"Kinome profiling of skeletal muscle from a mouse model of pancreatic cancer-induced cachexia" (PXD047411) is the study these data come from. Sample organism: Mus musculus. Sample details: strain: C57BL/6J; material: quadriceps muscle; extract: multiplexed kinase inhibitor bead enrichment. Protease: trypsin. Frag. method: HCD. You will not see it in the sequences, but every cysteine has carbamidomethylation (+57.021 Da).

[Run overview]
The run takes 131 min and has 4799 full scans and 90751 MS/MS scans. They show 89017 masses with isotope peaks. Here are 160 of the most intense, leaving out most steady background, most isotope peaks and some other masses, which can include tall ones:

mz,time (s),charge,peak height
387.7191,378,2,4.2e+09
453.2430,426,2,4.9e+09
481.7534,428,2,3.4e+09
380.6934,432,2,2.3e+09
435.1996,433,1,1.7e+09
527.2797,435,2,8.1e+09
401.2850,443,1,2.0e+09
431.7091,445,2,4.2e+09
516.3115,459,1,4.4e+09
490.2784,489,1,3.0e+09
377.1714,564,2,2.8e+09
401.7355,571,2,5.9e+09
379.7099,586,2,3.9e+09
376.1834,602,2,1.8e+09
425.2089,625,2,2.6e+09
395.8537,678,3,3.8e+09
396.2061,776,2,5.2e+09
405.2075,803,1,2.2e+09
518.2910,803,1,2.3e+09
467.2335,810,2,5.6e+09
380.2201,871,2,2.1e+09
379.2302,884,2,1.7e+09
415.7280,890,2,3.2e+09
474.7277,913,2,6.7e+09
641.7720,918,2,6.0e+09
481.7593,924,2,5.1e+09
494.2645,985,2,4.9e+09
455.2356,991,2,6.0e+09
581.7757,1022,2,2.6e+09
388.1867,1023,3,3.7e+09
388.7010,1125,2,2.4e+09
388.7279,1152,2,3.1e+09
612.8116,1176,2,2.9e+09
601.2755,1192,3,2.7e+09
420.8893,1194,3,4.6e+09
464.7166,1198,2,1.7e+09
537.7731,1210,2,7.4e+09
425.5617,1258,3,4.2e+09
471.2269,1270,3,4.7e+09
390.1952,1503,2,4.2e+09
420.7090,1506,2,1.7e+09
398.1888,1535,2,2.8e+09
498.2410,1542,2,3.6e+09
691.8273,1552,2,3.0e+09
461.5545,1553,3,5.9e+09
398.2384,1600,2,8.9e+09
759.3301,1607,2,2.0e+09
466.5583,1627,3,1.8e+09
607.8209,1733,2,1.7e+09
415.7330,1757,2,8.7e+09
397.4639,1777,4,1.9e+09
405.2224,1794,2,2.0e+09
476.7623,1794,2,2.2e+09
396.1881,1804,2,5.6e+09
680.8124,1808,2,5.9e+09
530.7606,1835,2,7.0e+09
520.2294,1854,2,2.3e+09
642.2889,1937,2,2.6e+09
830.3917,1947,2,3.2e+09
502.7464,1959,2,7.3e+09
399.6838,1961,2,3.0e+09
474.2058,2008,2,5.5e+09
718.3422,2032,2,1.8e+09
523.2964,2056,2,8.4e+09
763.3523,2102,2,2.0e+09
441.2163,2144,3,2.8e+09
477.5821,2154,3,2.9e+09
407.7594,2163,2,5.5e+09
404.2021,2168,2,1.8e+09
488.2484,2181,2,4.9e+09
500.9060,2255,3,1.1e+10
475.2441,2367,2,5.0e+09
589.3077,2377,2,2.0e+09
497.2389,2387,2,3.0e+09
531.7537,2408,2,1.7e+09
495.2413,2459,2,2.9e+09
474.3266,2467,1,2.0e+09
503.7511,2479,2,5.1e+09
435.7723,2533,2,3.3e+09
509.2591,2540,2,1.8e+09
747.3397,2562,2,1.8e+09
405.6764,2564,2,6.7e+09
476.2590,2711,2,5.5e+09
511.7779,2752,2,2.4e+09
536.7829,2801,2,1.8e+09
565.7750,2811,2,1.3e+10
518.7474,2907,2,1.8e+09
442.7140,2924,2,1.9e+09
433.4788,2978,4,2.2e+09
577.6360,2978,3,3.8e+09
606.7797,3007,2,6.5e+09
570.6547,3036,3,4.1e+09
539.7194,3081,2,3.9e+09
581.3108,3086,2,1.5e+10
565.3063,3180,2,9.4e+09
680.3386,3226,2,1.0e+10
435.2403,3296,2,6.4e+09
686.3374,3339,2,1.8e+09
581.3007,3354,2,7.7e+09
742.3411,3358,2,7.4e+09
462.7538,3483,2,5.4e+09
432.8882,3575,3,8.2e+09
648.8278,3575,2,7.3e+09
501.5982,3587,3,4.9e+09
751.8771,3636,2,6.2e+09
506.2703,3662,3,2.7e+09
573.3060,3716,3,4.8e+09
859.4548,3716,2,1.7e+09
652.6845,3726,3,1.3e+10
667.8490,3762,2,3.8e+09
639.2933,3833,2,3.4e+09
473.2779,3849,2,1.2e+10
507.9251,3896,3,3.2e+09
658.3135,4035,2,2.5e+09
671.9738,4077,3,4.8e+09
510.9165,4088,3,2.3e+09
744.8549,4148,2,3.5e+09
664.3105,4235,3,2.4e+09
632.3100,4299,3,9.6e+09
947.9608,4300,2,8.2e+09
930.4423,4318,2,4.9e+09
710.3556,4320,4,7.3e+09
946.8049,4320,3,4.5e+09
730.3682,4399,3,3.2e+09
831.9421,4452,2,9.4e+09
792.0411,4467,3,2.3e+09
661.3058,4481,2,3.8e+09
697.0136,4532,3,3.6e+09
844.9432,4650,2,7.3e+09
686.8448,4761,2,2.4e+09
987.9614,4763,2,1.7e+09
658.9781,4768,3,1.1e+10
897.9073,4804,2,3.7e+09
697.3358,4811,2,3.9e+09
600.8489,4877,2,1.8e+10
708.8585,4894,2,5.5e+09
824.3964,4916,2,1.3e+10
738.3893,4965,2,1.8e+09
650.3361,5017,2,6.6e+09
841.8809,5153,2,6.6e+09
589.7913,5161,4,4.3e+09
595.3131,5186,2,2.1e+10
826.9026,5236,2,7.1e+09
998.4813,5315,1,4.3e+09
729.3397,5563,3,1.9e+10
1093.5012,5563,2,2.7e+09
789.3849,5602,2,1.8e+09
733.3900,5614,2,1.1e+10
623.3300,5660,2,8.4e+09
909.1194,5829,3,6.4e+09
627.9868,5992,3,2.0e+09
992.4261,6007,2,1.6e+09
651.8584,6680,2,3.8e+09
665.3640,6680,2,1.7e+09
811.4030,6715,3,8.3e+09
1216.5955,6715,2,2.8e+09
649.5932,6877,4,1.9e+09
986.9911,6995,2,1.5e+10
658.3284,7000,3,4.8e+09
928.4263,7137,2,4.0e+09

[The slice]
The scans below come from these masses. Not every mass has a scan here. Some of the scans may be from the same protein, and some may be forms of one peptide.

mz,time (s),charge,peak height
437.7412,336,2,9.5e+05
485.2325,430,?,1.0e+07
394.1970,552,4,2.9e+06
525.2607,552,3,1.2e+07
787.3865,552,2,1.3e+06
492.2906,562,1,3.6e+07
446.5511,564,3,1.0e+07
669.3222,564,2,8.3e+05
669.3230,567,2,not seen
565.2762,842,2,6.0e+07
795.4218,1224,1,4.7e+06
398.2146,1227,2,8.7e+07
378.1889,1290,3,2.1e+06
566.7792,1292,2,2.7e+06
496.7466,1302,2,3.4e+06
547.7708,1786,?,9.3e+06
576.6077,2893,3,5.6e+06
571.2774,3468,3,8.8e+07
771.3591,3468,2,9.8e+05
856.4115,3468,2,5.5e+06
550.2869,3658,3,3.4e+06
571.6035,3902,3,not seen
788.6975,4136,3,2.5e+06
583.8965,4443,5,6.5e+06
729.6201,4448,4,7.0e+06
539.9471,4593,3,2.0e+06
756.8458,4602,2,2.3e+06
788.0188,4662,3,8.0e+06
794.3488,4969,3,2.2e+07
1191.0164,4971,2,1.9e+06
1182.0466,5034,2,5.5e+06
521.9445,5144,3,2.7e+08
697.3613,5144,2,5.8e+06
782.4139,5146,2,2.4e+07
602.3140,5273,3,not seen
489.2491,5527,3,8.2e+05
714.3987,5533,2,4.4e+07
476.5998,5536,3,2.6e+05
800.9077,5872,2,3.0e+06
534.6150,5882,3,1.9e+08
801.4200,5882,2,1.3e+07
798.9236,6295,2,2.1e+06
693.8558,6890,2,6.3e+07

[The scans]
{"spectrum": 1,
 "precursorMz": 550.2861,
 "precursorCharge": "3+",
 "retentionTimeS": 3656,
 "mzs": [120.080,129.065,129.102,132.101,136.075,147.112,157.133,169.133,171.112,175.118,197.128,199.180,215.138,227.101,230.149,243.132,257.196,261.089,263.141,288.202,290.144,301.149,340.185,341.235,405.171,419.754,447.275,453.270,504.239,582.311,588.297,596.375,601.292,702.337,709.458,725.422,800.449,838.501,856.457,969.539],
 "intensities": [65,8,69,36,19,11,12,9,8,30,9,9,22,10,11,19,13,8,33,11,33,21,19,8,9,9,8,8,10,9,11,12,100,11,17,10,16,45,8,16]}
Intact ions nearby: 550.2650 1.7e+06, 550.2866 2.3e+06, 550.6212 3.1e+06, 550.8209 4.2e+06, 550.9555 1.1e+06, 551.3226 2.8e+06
Labelled peaks:
175.118  y1
290.144  y2
405.171  y3
504.239  y4
601.292  y5
301.149  y5++
702.337  y6
230.149  b2
800.449  b7
120.080  immonium F
Peptide call: TKIETLNFTPVDDR
Match probability: 99%
Protein: Nebulin (Neb, A0A571BF58)

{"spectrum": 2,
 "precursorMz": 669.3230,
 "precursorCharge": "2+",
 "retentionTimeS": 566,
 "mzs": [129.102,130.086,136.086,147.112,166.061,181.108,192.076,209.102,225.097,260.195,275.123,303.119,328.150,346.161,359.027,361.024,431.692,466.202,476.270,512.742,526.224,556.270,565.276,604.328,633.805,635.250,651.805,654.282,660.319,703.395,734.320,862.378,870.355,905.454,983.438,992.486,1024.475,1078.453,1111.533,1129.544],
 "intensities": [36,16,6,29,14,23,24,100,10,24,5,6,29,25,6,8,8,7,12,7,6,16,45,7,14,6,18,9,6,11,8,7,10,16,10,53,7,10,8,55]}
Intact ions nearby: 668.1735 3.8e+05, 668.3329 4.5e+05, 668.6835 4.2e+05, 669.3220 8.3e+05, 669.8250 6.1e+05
Labelled peaks:
147.112  y1
260.195  y2
476.270  y4
604.328  y5
703.395  y6
905.454  y8
992.486  y9
1129.544  y10
565.276  y10++
633.805  y11++
209.102  b2
346.161  b3
635.250  b6
734.320  b7
862.378  b8
431.692  b8++
1078.453  b10
129.102  y1-H2O
130.086  y1-NH3
1111.533  y10-H2O
556.270  y10-H2O++
328.150  b3-H2O
466.202  b9-H2O++
181.108  a2
660.319  precursor-H2O++
225.097  internal HS
275.123  internal HH
Peptide call: AHHSSDVQSELK
Match probability: 99%
Protein: Nebulin (Neb, A0A571BF58)

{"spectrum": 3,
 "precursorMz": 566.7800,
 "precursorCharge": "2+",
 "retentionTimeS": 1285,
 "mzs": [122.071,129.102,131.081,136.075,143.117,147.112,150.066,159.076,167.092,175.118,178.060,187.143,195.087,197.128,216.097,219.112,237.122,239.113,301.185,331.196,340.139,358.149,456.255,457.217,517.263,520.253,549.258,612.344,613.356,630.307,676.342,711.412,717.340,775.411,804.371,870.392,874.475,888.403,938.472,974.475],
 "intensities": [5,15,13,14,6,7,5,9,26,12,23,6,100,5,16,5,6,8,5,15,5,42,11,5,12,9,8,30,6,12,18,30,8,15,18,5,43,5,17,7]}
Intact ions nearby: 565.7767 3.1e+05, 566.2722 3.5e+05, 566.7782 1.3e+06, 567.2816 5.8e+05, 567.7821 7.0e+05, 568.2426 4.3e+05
Labelled peaks:
175.118  y1
520.253  y4
676.342  y6
775.411  y7
938.472  y8
195.087  b2
358.149  b3
457.217  b4
456.255  y4-CH4SO
612.344  y6-CH4SO
711.412  y7-CH4SO
874.475  y8-CH4SO
340.139  b3-H2O
167.092  a2
197.128  internal VP
136.075  immonium Y
Peptide call: GHYVGVPTM[Oxidation]R
Match probability: 99%
Protein: Nebulin (Neb, A0A571BF58)

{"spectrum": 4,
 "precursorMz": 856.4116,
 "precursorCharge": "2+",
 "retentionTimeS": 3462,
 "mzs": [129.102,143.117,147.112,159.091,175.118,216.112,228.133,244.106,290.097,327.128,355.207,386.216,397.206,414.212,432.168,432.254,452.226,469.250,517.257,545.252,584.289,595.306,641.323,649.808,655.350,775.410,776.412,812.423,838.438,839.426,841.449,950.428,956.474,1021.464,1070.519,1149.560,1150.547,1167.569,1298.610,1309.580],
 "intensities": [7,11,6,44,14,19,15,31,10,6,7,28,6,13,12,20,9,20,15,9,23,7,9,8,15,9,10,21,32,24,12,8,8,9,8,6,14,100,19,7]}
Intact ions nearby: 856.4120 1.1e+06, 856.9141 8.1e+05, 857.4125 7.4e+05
Labelled peaks:
147.112  y1
355.207  y3
469.250  y4
655.350  y6
841.449  y8
956.474  y9
1070.519  y10
1167.569  y11
584.289  y11++
1298.610  y12
649.808  y12++
228.133  b3
414.212  b4
545.252  b5
129.102  y1-H2O
452.226  y4-NH3
1149.560  y11-H2O
1150.547  y11-NH3
143.117  a2
386.216  a4
517.257  a5
216.112  internal GW-CO
244.106  internal GW
327.128  internal PND
159.091  immonium W
Peptide call: GIGWMPNDSVSVNHAK
Match probability: 99%
Protein: Nebulin (Neb, A0A571BF58)

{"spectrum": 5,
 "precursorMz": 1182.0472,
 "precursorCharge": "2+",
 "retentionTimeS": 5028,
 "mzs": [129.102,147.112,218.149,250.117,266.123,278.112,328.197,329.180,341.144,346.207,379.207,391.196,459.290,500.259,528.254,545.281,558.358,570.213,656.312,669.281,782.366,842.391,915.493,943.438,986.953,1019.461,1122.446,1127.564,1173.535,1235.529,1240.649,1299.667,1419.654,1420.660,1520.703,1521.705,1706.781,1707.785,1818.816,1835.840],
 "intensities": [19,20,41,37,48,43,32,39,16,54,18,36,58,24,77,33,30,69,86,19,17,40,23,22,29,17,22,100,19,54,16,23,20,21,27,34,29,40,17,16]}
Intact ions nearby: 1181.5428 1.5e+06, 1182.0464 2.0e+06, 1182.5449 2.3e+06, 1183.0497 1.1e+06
Labelled peaks:
147.112  y1
218.149  y2
346.207  y3
459.290  y4
558.358  y5
915.493  y8
1127.564  y10
129.102  y1-H2O
328.197  y3-H2O
329.180  y3-NH3
1173.535  precursor-NH3++
341.144  internal PDQ
379.207  internal LHQ
570.213  internal PDQND
669.281  internal PDQNDV
Peptide call: QYLHQWT[Dehydrated]CHPDQNDVIQAK
Match probability: 35%
Protein: Nebulin (Neb, A0A571BF58), if the peptide is right

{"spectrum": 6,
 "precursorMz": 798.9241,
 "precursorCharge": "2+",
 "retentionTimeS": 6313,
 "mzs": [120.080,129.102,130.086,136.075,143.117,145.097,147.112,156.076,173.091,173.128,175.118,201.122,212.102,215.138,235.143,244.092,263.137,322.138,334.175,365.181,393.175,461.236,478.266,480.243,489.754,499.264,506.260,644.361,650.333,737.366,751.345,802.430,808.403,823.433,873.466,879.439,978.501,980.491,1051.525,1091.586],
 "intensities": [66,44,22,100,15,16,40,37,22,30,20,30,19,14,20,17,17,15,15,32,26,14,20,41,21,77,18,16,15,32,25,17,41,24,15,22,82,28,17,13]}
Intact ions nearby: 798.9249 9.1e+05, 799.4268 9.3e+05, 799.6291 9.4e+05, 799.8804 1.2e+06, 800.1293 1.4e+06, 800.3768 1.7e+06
Labelled peaks:
156.076  y1
499.264  y4
978.501  y9
489.754  y9++
1091.586  y10
173.091  b2
393.175  b4
506.260  b5
212.102  b3-H2O
145.097  a2
365.181  a4
478.266  a5
322.138  internal TGY
334.175  internal GYI
480.243  internal PPDAV
120.080  immonium F
136.075  immonium Y
Peptide call: ATGYILPPDAVPFVH
Match probability: 90%
Protein: Nebulin (Neb, A0A571BF58)

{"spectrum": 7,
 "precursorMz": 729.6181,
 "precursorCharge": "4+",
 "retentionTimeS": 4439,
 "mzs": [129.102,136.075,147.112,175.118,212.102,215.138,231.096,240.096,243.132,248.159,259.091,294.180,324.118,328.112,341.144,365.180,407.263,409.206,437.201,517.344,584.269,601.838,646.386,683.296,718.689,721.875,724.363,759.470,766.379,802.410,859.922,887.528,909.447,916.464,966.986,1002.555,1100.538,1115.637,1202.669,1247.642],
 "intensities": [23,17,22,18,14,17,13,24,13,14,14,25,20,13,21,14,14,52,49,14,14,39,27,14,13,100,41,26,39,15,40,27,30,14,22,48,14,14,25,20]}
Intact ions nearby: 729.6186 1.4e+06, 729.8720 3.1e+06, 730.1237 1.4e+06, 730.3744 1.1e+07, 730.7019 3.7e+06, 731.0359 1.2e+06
Labelled peaks:
147.112  y1
909.447  y16++
1100.538  y20++
766.379  y21+++
129.102  y1-H2O
212.102  b3-H2O
136.075  immonium Y
Peptide call: ATGYILPPDAVPFVHAHHSSDVQSELK
Match probability: 60%
Protein: Nebulin (Neb, A0A571BF58), if the peptide is right

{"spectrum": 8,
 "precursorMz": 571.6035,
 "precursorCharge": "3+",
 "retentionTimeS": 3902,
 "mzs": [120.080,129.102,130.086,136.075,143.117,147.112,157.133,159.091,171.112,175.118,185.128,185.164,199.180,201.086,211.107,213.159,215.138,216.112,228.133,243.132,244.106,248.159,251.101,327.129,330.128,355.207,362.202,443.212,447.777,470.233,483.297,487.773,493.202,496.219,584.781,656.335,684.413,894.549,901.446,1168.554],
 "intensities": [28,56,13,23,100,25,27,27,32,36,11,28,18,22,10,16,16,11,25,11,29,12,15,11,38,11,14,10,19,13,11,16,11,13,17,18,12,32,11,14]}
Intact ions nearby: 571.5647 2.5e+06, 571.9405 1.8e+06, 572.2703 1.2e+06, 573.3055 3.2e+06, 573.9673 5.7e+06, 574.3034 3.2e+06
Relative to scan 4, the neutral mass is about 0.98 Da heavier. Recurring here: that scan's b3, y1 and y3. Moved by the same mass, divided by the ion's charge: that scan's y4 to 470.233, y6 to 656.335, y11 to 1168.554, y11++ to 584.781.
Labelled peaks:
147.112  y1
355.207  y3
470.233  y4
656.335  y6
1168.554  y11
584.781  y11++
171.112  b2
228.133  b3
129.102  y1-H2O
130.086  y1-NH3
143.117  a2
327.129  internal PND
159.091  immonium W
Peptide call: GIGWMPNDSVSVN[Deamidated]HAK
Match probability: 90%
Protein: Nebulin (Neb, A0A571BF58)

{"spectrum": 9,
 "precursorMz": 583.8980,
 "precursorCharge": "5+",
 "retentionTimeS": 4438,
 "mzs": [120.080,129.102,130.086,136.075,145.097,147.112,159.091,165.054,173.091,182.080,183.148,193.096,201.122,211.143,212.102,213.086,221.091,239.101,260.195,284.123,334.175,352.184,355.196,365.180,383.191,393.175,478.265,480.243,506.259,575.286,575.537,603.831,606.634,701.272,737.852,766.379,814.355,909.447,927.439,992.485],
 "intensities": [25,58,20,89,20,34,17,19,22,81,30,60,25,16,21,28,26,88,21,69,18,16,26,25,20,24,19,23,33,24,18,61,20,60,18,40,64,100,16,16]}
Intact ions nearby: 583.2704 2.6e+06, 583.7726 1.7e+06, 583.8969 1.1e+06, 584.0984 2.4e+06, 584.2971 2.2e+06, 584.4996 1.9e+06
Against scan 6, the neutral mass is about 1318.62 Da heavier. Recurring here: that scan's b2, b4 and b5.
Labelled peaks:
147.112  y1
260.195  y2
992.485  y9
737.852  y13++
909.447  y16++
606.634  y16+++
766.379  y21+++
173.091  b2
393.175  b4
506.259  b5
129.102  y1-H2O
130.086  y1-NH3
212.102  b3-H2O
145.097  a2
365.180  a4
478.265  a5
284.123  internal PDA
334.175  internal GYI
383.191  internal PDAV
480.243  internal PPDAV
120.080  immonium F
136.075  immonium Y
Peptide call: ATGYILPPDAVPFVHAHHSSDVQSELK
Match probability: 90%
Protein: Nebulin (Neb, A0A571BF58)

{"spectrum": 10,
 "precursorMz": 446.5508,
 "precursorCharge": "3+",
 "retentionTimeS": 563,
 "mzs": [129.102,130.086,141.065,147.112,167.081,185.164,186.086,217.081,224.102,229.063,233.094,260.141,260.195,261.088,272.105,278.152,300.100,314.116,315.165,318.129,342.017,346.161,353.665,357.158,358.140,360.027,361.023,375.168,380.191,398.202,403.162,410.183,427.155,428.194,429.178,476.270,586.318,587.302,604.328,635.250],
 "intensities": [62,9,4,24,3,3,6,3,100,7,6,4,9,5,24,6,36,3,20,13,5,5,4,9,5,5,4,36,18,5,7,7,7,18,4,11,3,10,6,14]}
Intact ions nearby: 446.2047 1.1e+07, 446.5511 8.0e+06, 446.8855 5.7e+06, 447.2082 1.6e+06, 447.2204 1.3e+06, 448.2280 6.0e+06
Same neutral mass as scan 2, in a different charge state and at about the same time. Shared peaks include that scan's b3, b6, y1, y2, y4 and y5.
Labelled peaks:
147.112  y1
260.195  y2
476.270  y4
604.328  y5
346.161  b3
635.250  b6
318.129  b6++
129.102  y1-H2O
130.086  y1-NH3
586.318  y5-H2O
587.302  y5-NH3
Peptide call: AHHSSDVQSELK
Match probability: 99%
Protein: Nebulin (Neb, A0A571BF58)

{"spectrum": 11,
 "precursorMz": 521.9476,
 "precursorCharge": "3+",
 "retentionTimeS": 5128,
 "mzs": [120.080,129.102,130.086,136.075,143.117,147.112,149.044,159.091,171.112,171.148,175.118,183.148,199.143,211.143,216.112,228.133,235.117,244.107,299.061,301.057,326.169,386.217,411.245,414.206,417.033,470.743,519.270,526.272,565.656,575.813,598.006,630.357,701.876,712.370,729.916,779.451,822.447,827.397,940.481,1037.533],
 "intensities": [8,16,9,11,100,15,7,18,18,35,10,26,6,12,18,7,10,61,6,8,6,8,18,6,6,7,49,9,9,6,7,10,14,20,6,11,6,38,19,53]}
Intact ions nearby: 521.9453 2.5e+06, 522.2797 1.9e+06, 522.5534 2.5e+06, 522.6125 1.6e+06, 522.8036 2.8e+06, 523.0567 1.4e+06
Labelled peaks:
175.118  y1
411.245  y3
526.272  y4
712.370  y6
827.397  y7
940.481  y8
470.743  y8++
1037.533  y9
519.270  y9++
575.813  y10++
171.112  b2
228.133  b3
143.117  a2
183.148  internal IP-CO
211.143  internal IP
216.112  internal GW-CO
244.107  internal GW
326.169  internal PLD
159.091  immonium W
Peptide call: GIGWIPLDSVDHVR
Match probability: 99%
Protein: Nebulin (Neb, A0A571BF58)

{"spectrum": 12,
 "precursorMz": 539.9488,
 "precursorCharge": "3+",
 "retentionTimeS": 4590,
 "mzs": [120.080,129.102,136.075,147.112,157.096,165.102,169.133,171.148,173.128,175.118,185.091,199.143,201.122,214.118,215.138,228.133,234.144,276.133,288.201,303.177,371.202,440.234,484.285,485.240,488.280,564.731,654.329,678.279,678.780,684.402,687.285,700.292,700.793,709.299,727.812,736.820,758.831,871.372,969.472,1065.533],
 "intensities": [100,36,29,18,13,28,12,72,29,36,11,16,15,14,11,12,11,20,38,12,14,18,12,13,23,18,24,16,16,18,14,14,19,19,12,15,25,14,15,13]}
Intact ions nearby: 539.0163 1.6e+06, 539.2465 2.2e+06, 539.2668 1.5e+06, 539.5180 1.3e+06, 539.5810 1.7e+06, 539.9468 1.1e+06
Labelled peaks:
147.112  y1
234.144  y2
371.202  y3
484.285  y4
684.402  y6
276.133  b2
129.102  y1-H2O
120.080  immonium F
Peptide call: FQSPVDM[Oxidation]LSILHSK
Match probability: 90%
Protein: Nebulin (Neb, A0A571BF58)
Probable co-eluting peptide: LNMHPYDLTVDSLDVHAGR [z=4] - y1 175.118, b2 228.133, y3 303.177, y4 440.234, y6 654.329, b7 871.372, y9 969.472

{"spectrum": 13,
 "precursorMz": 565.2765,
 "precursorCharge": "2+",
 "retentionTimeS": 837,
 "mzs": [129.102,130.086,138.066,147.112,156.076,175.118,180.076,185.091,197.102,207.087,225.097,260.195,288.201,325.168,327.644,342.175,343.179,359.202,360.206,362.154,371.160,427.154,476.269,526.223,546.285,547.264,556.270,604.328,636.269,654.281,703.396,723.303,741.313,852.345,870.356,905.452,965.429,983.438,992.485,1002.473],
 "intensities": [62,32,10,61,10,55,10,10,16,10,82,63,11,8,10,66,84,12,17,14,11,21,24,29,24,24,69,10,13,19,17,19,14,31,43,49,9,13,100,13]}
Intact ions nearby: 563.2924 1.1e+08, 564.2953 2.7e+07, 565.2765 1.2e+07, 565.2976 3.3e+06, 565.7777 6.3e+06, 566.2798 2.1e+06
Against scan 10, this peptide measures about 208.09 Da lighter. Recurring here: that scan's y1, y2, y4 and y5. Shifted by that mass: that scan's b6 to 427.154 (b4 here).
Labelled peaks:
147.112  y1
260.195  y2
476.269  y4
604.328  y5
703.396  y6
905.452  y8
992.485  y9
225.097  b2
427.154  b4
526.223  b5
654.281  b6
327.644  b6++
741.313  b7
371.160  b7++
870.356  b8
983.438  b9
129.102  y1-H2O
130.086  y1-NH3
207.087  b2-H2O
636.269  b6-H2O
723.303  b7-H2O
362.154  b7-H2O++
852.345  b8-H2O
965.429  b9-H2O
197.102  a2
556.270  precursor-H2O++
Peptide call: HSSDVQSELK
Match probability: 99%
Protein: Nebulin (Neb, A0A571BF58)

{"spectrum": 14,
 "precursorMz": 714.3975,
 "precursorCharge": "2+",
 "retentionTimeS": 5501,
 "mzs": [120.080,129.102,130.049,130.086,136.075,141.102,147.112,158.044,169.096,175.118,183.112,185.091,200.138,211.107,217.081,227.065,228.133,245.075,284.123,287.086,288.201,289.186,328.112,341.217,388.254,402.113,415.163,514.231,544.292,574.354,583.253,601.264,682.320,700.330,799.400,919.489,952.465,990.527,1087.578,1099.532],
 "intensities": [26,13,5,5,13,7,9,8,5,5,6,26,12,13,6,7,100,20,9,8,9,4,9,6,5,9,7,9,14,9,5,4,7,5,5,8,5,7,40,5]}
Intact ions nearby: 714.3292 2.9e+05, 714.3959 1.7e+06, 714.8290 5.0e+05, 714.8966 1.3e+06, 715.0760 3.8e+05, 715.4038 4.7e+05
Labelled peaks:
147.112  y1
289.186  y3
388.254  y4
574.354  y6
919.489  y9
990.527  y10
1087.578  y11
544.292  y11++
228.133  b2
341.217  b3
129.102  y1-H2O
130.086  y1-NH3
211.107  b2-NH3
200.138  a2
141.102  internal PA-CO
169.096  internal PA
284.123  internal PAD
415.163  internal PADM
514.231  internal PADMV
601.264  internal PADMVS
Peptide call: INIPADMVSVVAAK
Match probability: 99%
Protein: Nebulin (Neb, A0A571BF58)

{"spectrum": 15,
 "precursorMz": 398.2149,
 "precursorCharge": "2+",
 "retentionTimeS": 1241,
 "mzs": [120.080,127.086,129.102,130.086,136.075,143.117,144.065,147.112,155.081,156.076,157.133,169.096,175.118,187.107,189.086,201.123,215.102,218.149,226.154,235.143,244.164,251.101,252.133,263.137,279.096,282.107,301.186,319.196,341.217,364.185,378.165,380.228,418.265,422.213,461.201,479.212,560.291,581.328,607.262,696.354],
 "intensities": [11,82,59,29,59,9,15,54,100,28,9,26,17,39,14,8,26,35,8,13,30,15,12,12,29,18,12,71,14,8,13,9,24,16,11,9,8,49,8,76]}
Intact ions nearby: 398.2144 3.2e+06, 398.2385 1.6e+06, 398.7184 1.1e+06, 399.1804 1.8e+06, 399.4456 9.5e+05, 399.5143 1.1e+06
Labelled peaks:
147.112  y1
218.149  y2
319.196  y3
418.265  y4
581.328  y5
696.354  y6
215.102  b2
378.165  b3
129.102  y1-H2O
130.086  y1-NH3
201.123  y2-NH3
301.186  y3-H2O
187.107  a2
235.143  internal YV-CO
251.101  internal DY-CO
263.137  internal YV
279.096  internal DY
364.185  internal YVT
479.212  internal DYVT
136.075  immonium Y
Peptide call: VDYVTAK
Match probability: 99%
Protein: Nebulin (Neb, A0A571BF58)

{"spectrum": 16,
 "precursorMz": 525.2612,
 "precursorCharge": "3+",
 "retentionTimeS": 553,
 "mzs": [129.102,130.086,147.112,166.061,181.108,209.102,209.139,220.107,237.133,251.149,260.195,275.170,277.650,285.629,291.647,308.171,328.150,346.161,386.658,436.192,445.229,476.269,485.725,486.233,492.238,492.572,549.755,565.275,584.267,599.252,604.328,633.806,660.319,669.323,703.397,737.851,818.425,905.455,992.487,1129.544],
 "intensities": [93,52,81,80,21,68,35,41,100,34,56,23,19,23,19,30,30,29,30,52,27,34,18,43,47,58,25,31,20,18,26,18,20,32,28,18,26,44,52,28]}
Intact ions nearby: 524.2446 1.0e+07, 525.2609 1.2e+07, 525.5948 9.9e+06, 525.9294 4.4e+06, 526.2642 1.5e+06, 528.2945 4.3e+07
Compared with scan 2, the neutral mass is about 236.13 Da heavier. The peaks in common include that scan's y4, y5, y6, y8, y9, y10, y10++ and y11++. Shifted by that mass, divided by the ion's charge: scan 2's b2 to 445.229 (b4 here), b8++ to 549.755 (b10++ here).
Labelled peaks:
147.112  y1
260.195  y2
476.269  y4
604.328  y5
703.397  y6
818.425  y7
905.455  y8
992.487  y9
1129.544  y10
565.275  y10++
633.806  y11++
737.851  y13++
492.238  y13+++
237.133  b2
308.171  b3
445.229  b4
291.647  b5++
669.323  b6
436.192  b8++
485.725  b9++
549.755  b10++
129.102  y1-H2O
130.086  y1-NH3
660.319  y12-H2O++
584.267  b11-H2O++
209.139  a2
181.108  internal HA-CO
209.102  internal HA
346.161  internal HAH
492.572  y13+++ 13C
Peptide call: VHAHHSSDVQSELK
Match probability: 99%
Protein: Nebulin (Neb, A0A571BF58)

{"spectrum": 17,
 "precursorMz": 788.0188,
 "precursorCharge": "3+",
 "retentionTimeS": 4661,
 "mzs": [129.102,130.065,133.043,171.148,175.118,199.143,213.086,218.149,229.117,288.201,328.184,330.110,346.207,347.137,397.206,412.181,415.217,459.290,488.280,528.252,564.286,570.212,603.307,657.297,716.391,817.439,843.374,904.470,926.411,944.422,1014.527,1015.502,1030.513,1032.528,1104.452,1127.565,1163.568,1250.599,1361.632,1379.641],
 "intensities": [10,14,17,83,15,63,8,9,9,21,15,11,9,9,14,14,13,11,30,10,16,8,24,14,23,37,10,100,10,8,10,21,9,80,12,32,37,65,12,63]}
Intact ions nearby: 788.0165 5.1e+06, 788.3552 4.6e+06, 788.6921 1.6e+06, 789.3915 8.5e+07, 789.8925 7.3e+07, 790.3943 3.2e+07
Labelled peaks:
218.149  y2
346.207  y3
459.290  y4
1030.513  y9
1127.565  y10
564.286  y10++
528.252  b4
657.297  b5
843.374  b6
944.422  b7
1104.452  b8
129.102  y1-H2O
926.411  b7-H2O
133.043  immonium C(cam)
Peptide call: NYLHEWTCMPDQNDVIQAK
Match probability: 99%
Protein: Nebulin (Neb, A0A571BF58)

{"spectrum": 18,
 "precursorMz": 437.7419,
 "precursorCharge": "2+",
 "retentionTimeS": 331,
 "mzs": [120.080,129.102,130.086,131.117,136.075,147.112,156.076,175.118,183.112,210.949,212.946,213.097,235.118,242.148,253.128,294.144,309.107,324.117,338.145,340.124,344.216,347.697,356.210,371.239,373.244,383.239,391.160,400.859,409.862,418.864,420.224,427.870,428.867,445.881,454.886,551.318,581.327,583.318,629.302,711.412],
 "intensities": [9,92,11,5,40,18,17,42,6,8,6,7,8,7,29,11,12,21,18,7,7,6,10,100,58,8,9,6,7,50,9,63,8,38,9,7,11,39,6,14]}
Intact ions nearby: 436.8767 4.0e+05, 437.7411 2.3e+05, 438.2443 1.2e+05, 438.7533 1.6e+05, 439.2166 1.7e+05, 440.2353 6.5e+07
Labelled peaks:
147.112  y1
383.239  y3
583.318  y5
711.412  y6
356.210  y6++
629.302  b5
129.102  y1-H2O
130.086  y1-NH3
347.697  y6-NH3++
136.075  immonium Y
Peptide call: YKAEHVK
Match probability: 99%
Protein: Nebulin (Neb, A0A571BF58)

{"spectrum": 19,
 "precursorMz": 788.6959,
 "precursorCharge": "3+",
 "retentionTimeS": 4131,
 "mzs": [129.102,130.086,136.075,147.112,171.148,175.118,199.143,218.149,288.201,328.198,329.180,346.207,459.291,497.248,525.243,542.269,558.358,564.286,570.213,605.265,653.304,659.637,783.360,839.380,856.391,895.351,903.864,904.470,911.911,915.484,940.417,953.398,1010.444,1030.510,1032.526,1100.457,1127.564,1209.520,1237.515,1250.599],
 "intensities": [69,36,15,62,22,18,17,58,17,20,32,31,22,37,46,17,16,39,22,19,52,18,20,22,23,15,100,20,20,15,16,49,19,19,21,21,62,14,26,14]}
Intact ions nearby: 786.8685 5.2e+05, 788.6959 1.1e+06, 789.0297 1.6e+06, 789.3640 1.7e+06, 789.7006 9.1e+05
Labelled peaks:
147.112  y1
218.149  y2
346.207  y3
459.291  y4
558.358  y5
915.484  y8
1030.510  y9
1127.564  y10
564.286  y10++
856.391  y14++
659.637  y16+++
525.243  b4
653.304  b5
839.380  b6
1100.457  b8
1237.515  b9
903.864  b14++
953.398  b15++
129.102  y1-H2O
130.086  y1-NH3
328.198  y3-H2O
329.180  y3-NH3
911.911  y15-NH3++
895.351  b14-NH3++
497.248  a4
1209.520  a9
542.269  internal YLHQ
570.213  internal PDQND
136.075  immonium Y
Peptide call: [Gln->pyro-Glu]-QYLHQWTCHPDQNDVIQAK
Match probability: 99%
Protein: Nebulin (Neb, A0A571BF58)

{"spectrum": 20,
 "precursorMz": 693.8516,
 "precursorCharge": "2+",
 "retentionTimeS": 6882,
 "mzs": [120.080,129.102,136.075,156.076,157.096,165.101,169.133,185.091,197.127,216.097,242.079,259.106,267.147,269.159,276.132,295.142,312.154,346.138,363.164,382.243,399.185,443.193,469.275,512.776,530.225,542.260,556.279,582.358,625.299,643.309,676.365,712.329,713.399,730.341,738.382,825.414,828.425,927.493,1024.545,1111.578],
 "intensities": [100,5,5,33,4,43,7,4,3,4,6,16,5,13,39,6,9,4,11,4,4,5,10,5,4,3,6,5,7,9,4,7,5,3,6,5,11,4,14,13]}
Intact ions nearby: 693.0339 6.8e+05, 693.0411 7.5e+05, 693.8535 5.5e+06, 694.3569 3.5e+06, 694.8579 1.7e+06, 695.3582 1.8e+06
Labelled peaks:
156.076  y1
269.159  y2
382.243  y3
469.275  y4
582.358  y5
713.399  y6
828.425  y7
927.493  y8
1024.545  y9
512.776  y9++
1111.578  y10
276.132  b2
363.164  b3
259.106  b2-NH3
346.138  b3-NH3
443.193  b4-NH3
542.260  b5-NH3
157.096  internal SP-CO
169.133  internal PV-CO
185.091  internal SP
197.127  internal PV
216.097  internal QS
312.154  internal PVD
399.185  internal SPVD
556.279  internal PVDML
643.309  internal PVDMLS
120.080  immonium F
Peptide call: FQSPVDMLSILH
Match probability: 99%
Protein: Nebulin (Neb, A0A571BF58)

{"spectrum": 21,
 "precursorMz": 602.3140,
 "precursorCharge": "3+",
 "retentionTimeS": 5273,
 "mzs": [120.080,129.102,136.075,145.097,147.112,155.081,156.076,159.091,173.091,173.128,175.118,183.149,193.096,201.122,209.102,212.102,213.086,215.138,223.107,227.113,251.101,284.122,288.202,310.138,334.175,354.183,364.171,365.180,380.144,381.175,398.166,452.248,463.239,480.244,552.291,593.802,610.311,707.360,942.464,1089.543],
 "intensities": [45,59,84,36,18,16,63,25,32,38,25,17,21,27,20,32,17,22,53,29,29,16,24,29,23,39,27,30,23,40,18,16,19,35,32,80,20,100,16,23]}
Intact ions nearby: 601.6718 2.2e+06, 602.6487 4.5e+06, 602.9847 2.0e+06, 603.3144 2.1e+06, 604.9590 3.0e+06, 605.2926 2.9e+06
Compared with scan 6, this peptide measures about 208.09 Da heavier. The peaks in common include scan 6's b2 and y1. Moved by the same mass, divided by the ion's charge: scan 6's y4 to 707.360 (y6 here), y9++ to 593.802 (y11++ here).
Labelled peaks:
156.076  y1
227.113  y2
364.171  y3
463.239  y4
610.311  y5
707.360  y6
354.183  y6++
1089.543  y10
593.802  y11++
173.091  b2
209.102  y2-H2O
155.081  b2-H2O
212.102  b3-H2O
145.097  a2
213.086  internal PD
284.122  internal PDA
310.138  internal PPD
334.175  internal GYI
381.175  internal PPDA
480.244  internal PPDAV
552.291  internal PFVHA
120.080  immonium F
136.075  immonium Y
Peptide call: ATGYILPPDAVPFVHAH
Match probability: 99%
Protein: Nebulin (Neb, A0A571BF58)

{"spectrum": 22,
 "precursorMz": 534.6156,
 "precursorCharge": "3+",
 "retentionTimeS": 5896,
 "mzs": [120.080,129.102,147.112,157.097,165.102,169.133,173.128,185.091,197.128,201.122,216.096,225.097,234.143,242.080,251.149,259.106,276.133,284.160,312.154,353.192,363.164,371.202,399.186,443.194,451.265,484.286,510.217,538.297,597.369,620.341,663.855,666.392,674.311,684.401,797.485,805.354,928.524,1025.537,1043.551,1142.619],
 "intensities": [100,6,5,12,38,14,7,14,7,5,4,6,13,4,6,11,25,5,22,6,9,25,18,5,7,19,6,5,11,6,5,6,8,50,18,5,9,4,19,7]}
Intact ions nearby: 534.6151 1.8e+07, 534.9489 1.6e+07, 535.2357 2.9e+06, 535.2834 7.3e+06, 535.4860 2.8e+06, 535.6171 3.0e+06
Relative to scan 12, the neutral mass is about 16.00 Da lighter. The peaks in common include that scan's b2, y1, y2, y3, y4 and y6.
Labelled peaks:
147.112  y1
234.143  y2
371.202  y3
484.286  y4
597.369  y5
684.401  y6
797.485  y7
928.524  y8
1043.551  y9
1142.619  y10
620.341  y11++
663.855  y12++
276.133  b2
363.164  b3
674.311  b6
805.354  b7
129.102  y1-H2O
353.192  y3-H2O
666.392  y6-H2O
1025.537  y9-H2O
259.106  b2-NH3
443.194  b4-NH3
157.097  internal SP-CO
169.133  internal PV-CO
173.128  internal LS-CO
185.091  internal SP
197.128  internal PV
201.122  internal LS
216.096  internal QS
225.097  internal HS
251.149  internal LH
284.160  internal SPV
312.154  internal PVD
399.186  internal SPVD
451.265  internal SILH
120.080  immonium F
Peptide call: FQSPVDMLSILHSK
Match probability: 99%
Protein: Nebulin (Neb, A0A571BF58)

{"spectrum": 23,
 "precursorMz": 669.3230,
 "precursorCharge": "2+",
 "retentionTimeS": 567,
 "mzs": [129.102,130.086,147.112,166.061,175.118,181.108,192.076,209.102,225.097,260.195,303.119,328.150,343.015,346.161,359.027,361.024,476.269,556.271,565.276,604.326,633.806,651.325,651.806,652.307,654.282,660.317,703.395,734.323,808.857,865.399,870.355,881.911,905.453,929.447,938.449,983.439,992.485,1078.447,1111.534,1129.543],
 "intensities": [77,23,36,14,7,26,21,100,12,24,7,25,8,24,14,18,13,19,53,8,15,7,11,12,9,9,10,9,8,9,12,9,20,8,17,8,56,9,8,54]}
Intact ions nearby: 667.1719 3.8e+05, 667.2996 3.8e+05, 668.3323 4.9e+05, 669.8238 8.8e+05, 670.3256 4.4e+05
Same precursor as scan 2 and at about the same time. The peaks in common include scan 2's y4, y5, y6, y8, y9, y10, y10++ and y11++.
Labelled peaks:
147.112  y1
260.195  y2
476.269  y4
604.326  y5
703.395  y6
905.453  y8
992.485  y9
1129.543  y10
565.276  y10++
633.806  y11++
209.102  b2
346.161  b3
734.323  b7
1078.447  b10
129.102  y1-H2O
130.086  y1-NH3
1111.534  y10-H2O
556.271  y10-H2O++
328.150  b3-H2O
181.108  a2
660.317  precursor-H2O++
225.097  internal HS
Peptide call: AHHSSDVQSELK
Match probability: 99%
Protein: Nebulin (Neb, A0A571BF58)

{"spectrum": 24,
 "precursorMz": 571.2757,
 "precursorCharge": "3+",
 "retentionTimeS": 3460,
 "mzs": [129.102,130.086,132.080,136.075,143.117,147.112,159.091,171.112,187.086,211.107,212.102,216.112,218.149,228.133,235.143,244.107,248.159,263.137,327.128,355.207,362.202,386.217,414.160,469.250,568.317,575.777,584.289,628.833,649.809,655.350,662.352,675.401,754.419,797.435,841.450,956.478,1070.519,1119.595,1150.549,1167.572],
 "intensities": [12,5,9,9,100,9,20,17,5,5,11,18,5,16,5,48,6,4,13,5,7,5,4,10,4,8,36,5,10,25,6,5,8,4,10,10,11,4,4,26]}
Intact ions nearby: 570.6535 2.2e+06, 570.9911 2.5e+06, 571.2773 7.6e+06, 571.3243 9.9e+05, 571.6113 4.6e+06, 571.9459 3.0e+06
Same neutral mass as scan 4, in a different charge state and at about the same time. Recurring here: that scan's y4, y6, y8, y9, y10, y11, y11++ and y12++.
Labelled peaks:
147.112  y1
218.149  y2
355.207  y3
469.250  y4
568.317  y5
655.350  y6
754.419  y7
841.450  y8
956.478  y9
1070.519  y10
1167.572  y11
584.289  y11++
649.809  y12++
171.112  b2
228.133  b3
129.102  y1-H2O
130.086  y1-NH3
1150.549  y11-NH3
575.777  y11-NH3++
143.117  a2
212.102  internal PN
216.112  internal GW-CO
244.107  internal GW
327.128  internal PND
414.160  internal PNDS
159.091  immonium W
Peptide call: GIGWMPNDSVSVNHAK
Match probability: 99%
Protein: Nebulin (Neb, A0A571BF58)

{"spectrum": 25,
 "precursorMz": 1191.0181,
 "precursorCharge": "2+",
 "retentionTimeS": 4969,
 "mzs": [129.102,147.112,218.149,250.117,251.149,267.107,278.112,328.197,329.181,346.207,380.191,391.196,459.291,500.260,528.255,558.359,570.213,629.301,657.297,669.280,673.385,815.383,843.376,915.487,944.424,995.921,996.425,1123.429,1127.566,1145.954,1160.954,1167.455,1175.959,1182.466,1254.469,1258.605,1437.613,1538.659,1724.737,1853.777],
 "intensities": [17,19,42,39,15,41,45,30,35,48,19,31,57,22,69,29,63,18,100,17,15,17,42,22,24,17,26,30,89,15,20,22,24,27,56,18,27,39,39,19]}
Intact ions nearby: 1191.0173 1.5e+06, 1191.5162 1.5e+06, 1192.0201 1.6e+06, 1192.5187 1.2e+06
Labelled peaks:
147.112  y1
218.149  y2
346.207  y3
459.291  y4
558.359  y5
673.385  y6
915.487  y8
1127.566  y10
278.112  b2
391.196  b3
528.255  b4
657.297  b5
843.376  b6
944.424  b7
129.102  y1-H2O
328.197  y3-H2O
329.181  y3-NH3
250.117  a2
500.260  a4
629.301  a5
815.383  a6
251.149  internal LH
267.107  internal HE
380.191  internal LHE
570.213  internal PDQND
669.280  internal PDQNDV
Peptide call: NYLHEWTCM[Oxidation]PDQNDVIQAK with an M+3 precursor
Match probability: 90%
Protein: Nebulin (Neb, A0A571BF58)

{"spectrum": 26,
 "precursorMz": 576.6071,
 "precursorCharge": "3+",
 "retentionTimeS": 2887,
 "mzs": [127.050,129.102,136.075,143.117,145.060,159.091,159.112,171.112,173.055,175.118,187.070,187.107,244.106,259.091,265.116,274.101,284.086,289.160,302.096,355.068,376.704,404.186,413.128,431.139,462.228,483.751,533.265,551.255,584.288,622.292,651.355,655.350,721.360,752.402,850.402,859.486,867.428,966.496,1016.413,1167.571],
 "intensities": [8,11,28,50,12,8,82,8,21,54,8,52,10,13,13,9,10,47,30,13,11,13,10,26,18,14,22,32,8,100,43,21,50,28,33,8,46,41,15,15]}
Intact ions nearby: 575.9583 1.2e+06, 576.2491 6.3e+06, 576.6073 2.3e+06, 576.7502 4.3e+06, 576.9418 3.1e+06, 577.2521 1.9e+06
Relative to scan 4, the neutral mass is about 15.99 Da heavier. The peaks in common include that scan's y6, y11 and y11++.
Labelled peaks:
655.350  y6
1167.571  y11
584.288  y11++
171.112  b2
129.102  y1-H2O
143.117  a2
159.091  immonium W
Peptide call: GIGWM[Oxidation]PNDSVSVNHAK
Match probability: 60%
Protein: Nebulin (Neb, A0A571BF58), if the peptide is right

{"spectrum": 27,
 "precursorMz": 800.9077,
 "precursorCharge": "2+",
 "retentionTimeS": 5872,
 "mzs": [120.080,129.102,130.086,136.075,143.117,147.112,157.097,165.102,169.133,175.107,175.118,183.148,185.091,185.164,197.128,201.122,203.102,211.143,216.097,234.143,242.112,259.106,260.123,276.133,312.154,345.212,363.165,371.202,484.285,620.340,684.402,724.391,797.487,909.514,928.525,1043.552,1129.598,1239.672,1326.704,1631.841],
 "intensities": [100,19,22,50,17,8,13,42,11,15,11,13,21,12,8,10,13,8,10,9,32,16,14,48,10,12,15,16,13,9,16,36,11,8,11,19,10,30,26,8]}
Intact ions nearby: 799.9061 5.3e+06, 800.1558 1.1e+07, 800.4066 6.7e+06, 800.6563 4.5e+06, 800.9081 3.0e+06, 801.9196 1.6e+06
Labelled peaks: no assignments
Peptide call: unassigned

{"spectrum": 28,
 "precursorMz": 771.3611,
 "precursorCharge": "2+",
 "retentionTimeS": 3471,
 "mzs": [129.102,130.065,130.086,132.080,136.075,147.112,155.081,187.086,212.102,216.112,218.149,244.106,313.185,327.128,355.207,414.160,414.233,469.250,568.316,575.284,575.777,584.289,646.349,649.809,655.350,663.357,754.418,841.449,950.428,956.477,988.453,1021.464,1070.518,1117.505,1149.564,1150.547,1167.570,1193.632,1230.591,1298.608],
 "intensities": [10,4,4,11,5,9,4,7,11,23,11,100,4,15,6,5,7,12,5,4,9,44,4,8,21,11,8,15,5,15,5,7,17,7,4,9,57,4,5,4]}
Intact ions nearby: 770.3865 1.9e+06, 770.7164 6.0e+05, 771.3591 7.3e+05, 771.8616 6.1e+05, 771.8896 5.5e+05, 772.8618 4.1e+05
Relative to scan 24, this peptide measures about 170.10 Da lighter. The two peak together, so the shorter may have broken off the longer in the ion source. The peaks in common include that scan's y6, y7, y8, y9, y10, y11, y11++ and y12++.
Labelled peaks:
147.112  y1
218.149  y2
355.207  y3
469.250  y4
568.316  y5
655.350  y6
754.418  y7
841.449  y8
956.477  y9
1070.518  y10
1167.570  y11
584.289  y11++
1298.608  y12
649.809  y12++
244.106  b2
129.102  y1-H2O
130.086  y1-NH3
1149.564  y11-H2O
1150.547  y11-NH3
575.284  y11-H2O++
575.777  y11-NH3++
216.112  a2
212.102  internal PN
327.128  internal PND
414.160  internal PNDS
Peptide call: GWMPNDSVSVNHAK
Match probability: 99%
Protein: Nebulin (Neb, A0A571BF58)

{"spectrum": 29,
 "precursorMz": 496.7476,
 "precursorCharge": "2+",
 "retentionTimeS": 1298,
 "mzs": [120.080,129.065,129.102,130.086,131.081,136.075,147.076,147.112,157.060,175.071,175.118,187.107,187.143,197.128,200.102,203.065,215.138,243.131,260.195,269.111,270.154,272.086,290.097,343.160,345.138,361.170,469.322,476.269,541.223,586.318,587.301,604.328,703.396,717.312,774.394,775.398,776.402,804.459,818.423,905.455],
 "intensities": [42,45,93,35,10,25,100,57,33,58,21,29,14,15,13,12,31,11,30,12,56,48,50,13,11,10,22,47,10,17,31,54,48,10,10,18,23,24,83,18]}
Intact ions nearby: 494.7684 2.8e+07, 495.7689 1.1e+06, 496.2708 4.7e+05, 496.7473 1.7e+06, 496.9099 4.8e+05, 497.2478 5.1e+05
Against scan 13, this peptide measures about 137.06 Da lighter. Shared peaks include scan 13's y1, y2, y4, y5, y6 and y8. Moved by the same mass: scan 13's b4 to 290.097 (b3 here).
Labelled peaks:
147.112  y1
260.195  y2
476.269  y4
604.328  y5
703.396  y6
818.423  y7
905.455  y8
175.071  b2
290.097  b3
129.102  y1-H2O
130.086  y1-NH3
586.318  y5-H2O
587.301  y5-NH3
157.060  b2-H2O
272.086  b3-H2O
147.076  a2
203.065  internal SD
215.138  internal EL-CO
243.131  internal EL
343.160  internal DVQ
345.138  internal QSE
Peptide call: SSDVQSELK
Match probability: 99%
Protein: Nebulin (Neb, A0A571BF58)

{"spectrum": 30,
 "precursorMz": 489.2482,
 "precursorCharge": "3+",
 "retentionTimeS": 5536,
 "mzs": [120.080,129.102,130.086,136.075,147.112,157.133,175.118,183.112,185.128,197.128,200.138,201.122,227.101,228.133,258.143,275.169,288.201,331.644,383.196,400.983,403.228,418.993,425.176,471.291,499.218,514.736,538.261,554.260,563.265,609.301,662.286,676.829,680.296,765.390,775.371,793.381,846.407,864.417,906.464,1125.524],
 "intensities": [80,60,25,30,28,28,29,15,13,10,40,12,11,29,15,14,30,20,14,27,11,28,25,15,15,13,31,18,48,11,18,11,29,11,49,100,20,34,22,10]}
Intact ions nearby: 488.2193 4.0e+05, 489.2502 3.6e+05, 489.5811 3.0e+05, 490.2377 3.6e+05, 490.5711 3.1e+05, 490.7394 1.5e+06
Labelled peaks:
147.112  y1
514.736  y10++
1125.524  y11
563.265  y11++
676.829  y13++
228.133  b2
662.286  b6
129.102  y1-H2O
130.086  y1-NH3
201.122  y2-NH3
554.260  y11-H2O++
200.138  a2
Peptide call: INIPADMVSVVAAK with a calcium ion in place of two protons (+37.947 Da); the site is not settled
Match probability: 40%
Protein: Nebulin (Neb, A0A571BF58), if the peptide is right

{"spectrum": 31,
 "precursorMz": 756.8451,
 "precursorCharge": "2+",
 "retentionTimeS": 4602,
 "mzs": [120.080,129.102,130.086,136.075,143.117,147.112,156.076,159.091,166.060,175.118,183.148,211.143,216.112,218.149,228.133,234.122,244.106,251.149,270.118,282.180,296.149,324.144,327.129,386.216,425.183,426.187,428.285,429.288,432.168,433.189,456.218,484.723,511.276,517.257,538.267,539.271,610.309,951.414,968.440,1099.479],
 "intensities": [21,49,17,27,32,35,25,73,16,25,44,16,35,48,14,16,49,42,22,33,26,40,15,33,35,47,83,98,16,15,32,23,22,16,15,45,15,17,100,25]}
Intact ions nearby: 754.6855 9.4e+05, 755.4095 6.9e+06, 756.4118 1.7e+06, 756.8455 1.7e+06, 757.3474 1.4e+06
Against scan 24, the neutral mass is about 199.13 Da lighter. Recurring here: that scan's b3. Moved by the same mass, divided by the ion's charge: that scan's y3 to 156.076 (y1 here), y4 to 270.118 (y2 here), y6 to 456.218 (y4 here), y11 to 968.440 (y9 here), y11++ to 484.723 (y9++ here).
Labelled peaks:
156.076  y1
270.118  y2
456.218  y4
968.440  y9
484.723  y9++
1099.479  y10
228.133  b3
951.414  y9-NH3
143.117  a2
327.129  internal PND
159.091  immonium W
Peptide call: GIGWMPNDSVSVNH
Match probability: 90%
Protein: Nebulin (Neb, A0A571BF58)

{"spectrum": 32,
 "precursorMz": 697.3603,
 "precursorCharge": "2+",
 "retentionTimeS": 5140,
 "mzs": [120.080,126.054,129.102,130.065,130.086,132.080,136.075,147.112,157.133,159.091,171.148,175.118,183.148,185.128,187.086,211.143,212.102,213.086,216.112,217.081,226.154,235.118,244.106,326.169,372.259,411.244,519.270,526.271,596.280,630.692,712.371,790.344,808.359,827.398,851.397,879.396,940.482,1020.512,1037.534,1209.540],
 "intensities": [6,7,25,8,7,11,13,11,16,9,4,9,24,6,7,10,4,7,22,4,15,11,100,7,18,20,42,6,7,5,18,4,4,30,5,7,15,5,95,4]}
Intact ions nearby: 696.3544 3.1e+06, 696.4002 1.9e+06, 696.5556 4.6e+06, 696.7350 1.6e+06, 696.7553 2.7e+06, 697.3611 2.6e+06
Against scan 11, this peptide measures about 170.11 Da lighter. The two peak together, so the shorter may have broken off the longer in the ion source. Shared peaks include that scan's y1, y3, y4, y6, y7, y8, y9 and y9++.
Labelled peaks:
175.118  y1
411.244  y3
526.271  y4
712.371  y6
827.398  y7
940.482  y8
1037.534  y9
519.270  y9++
244.106  b2
1020.512  y9-NH3
216.112  a2
183.148  internal IP-CO
211.143  internal IP
326.169  internal PLD
159.091  immonium W
Peptide call: GWIPLDSVDHVR
Match probability: 99%
Protein: Nebulin (Neb, A0A571BF58)

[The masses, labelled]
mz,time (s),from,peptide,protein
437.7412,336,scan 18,YKAEHVK,Neb
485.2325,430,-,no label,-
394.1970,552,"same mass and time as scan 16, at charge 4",VHAHHSSDVQSELK,Neb
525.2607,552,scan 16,VHAHHSSDVQSELK,Neb
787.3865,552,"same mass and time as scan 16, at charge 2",VHAHHSSDVQSELK,Neb
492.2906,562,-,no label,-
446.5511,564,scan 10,AHHSSDVQSELK,Neb
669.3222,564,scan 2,AHHSSDVQSELK,Neb
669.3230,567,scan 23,AHHSSDVQSELK,Neb
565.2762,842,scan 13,HSSDVQSELK,Neb
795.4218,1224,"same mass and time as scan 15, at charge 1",VDYVTAK,Neb
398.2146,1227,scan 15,VDYVTAK,Neb
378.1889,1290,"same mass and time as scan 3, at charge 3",GHYVGVPTM[Oxidation]R,Neb
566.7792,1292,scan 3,GHYVGVPTM[Oxidation]R,Neb
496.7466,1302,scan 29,SSDVQSELK,Neb
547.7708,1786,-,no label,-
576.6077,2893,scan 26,GIGWM[Oxidation]PNDSVSVNHAK (uncertain),"Neb, if the peptide is right"
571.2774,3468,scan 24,GIGWMPNDSVSVNHAK,Neb
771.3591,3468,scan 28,GWMPNDSVSVNHAK,Neb
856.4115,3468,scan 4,GIGWMPNDSVSVNHAK,Neb
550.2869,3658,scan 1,TKIETLNFTPVDDR,Neb
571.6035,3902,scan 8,GIGWMPNDSVSVN[Deamidated]HAK,Neb
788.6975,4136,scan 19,[Gln->pyro-Glu]-QYLHQWTCHPDQNDVIQAK,Neb
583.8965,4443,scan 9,ATGYILPPDAVPFVHAHHSSDVQSELK,Neb
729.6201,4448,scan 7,ATGYILPPDAVPFVHAHHSSDVQSELK (uncertain),"Neb, if the peptide is right"
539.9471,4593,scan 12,FQSPVDM[Oxidation]LSILHSK,Neb
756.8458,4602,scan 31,GIGWMPNDSVSVNH,Neb
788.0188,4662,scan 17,NYLHEWTCMPDQNDVIQAK,Neb
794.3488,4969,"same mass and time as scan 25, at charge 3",NYLHEWTCM[Oxidation]PDQNDVIQAK with an M+3 precursor,Neb
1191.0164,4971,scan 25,NYLHEWTCM[Oxidation]PDQNDVIQAK with an M+3 precursor,Neb
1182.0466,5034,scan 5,QYLHQWT[Dehydrated]CHPDQNDVIQAK (only a guess),"Neb, if the peptide is right"
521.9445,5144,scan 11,GIGWIPLDSVDHVR,Neb
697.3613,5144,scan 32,GWIPLDSVDHVR,Neb
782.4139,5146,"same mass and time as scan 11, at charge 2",GIGWIPLDSVDHVR,Neb
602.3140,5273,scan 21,ATGYILPPDAVPFVHAH,Neb
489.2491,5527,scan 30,"INIPADMVSVVAAK and a calcium ion in place of two protons (+37.947 Da), position not fixed by the fragments (only a guess)","Neb, if the peptide is right"
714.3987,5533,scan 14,INIPADMVSVVAAK,Neb
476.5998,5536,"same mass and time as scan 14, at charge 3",INIPADMVSVVAAK,Neb
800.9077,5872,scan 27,no label,-
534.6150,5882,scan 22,FQSPVDMLSILHSK,Neb
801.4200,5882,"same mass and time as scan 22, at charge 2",FQSPVDMLSILHSK,Neb
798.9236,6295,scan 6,ATGYILPPDAVPFVH,Neb
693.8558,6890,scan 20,FQSPVDMLSILH,Neb

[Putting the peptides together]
- Scans 1, 2, 3, 4, 6, 8, 9, 10, 11, 12, 13, 14, 15, 16, 17, 18, 19, 20, 21, 22, 23, 24, 25, 28, 29, 31 and 32: 21 peptides of Nebulin (Neb, A0A571BF58). These scans cover residues 4781-4794, 4807-4825, 4845-4860, 4873-4893, 4947-4980, 4983-4992, 5023-5036, 5049-5067 and 5087-5100 of its 7523 residues. Scans 5, 7, 26 and 30 may belong here too.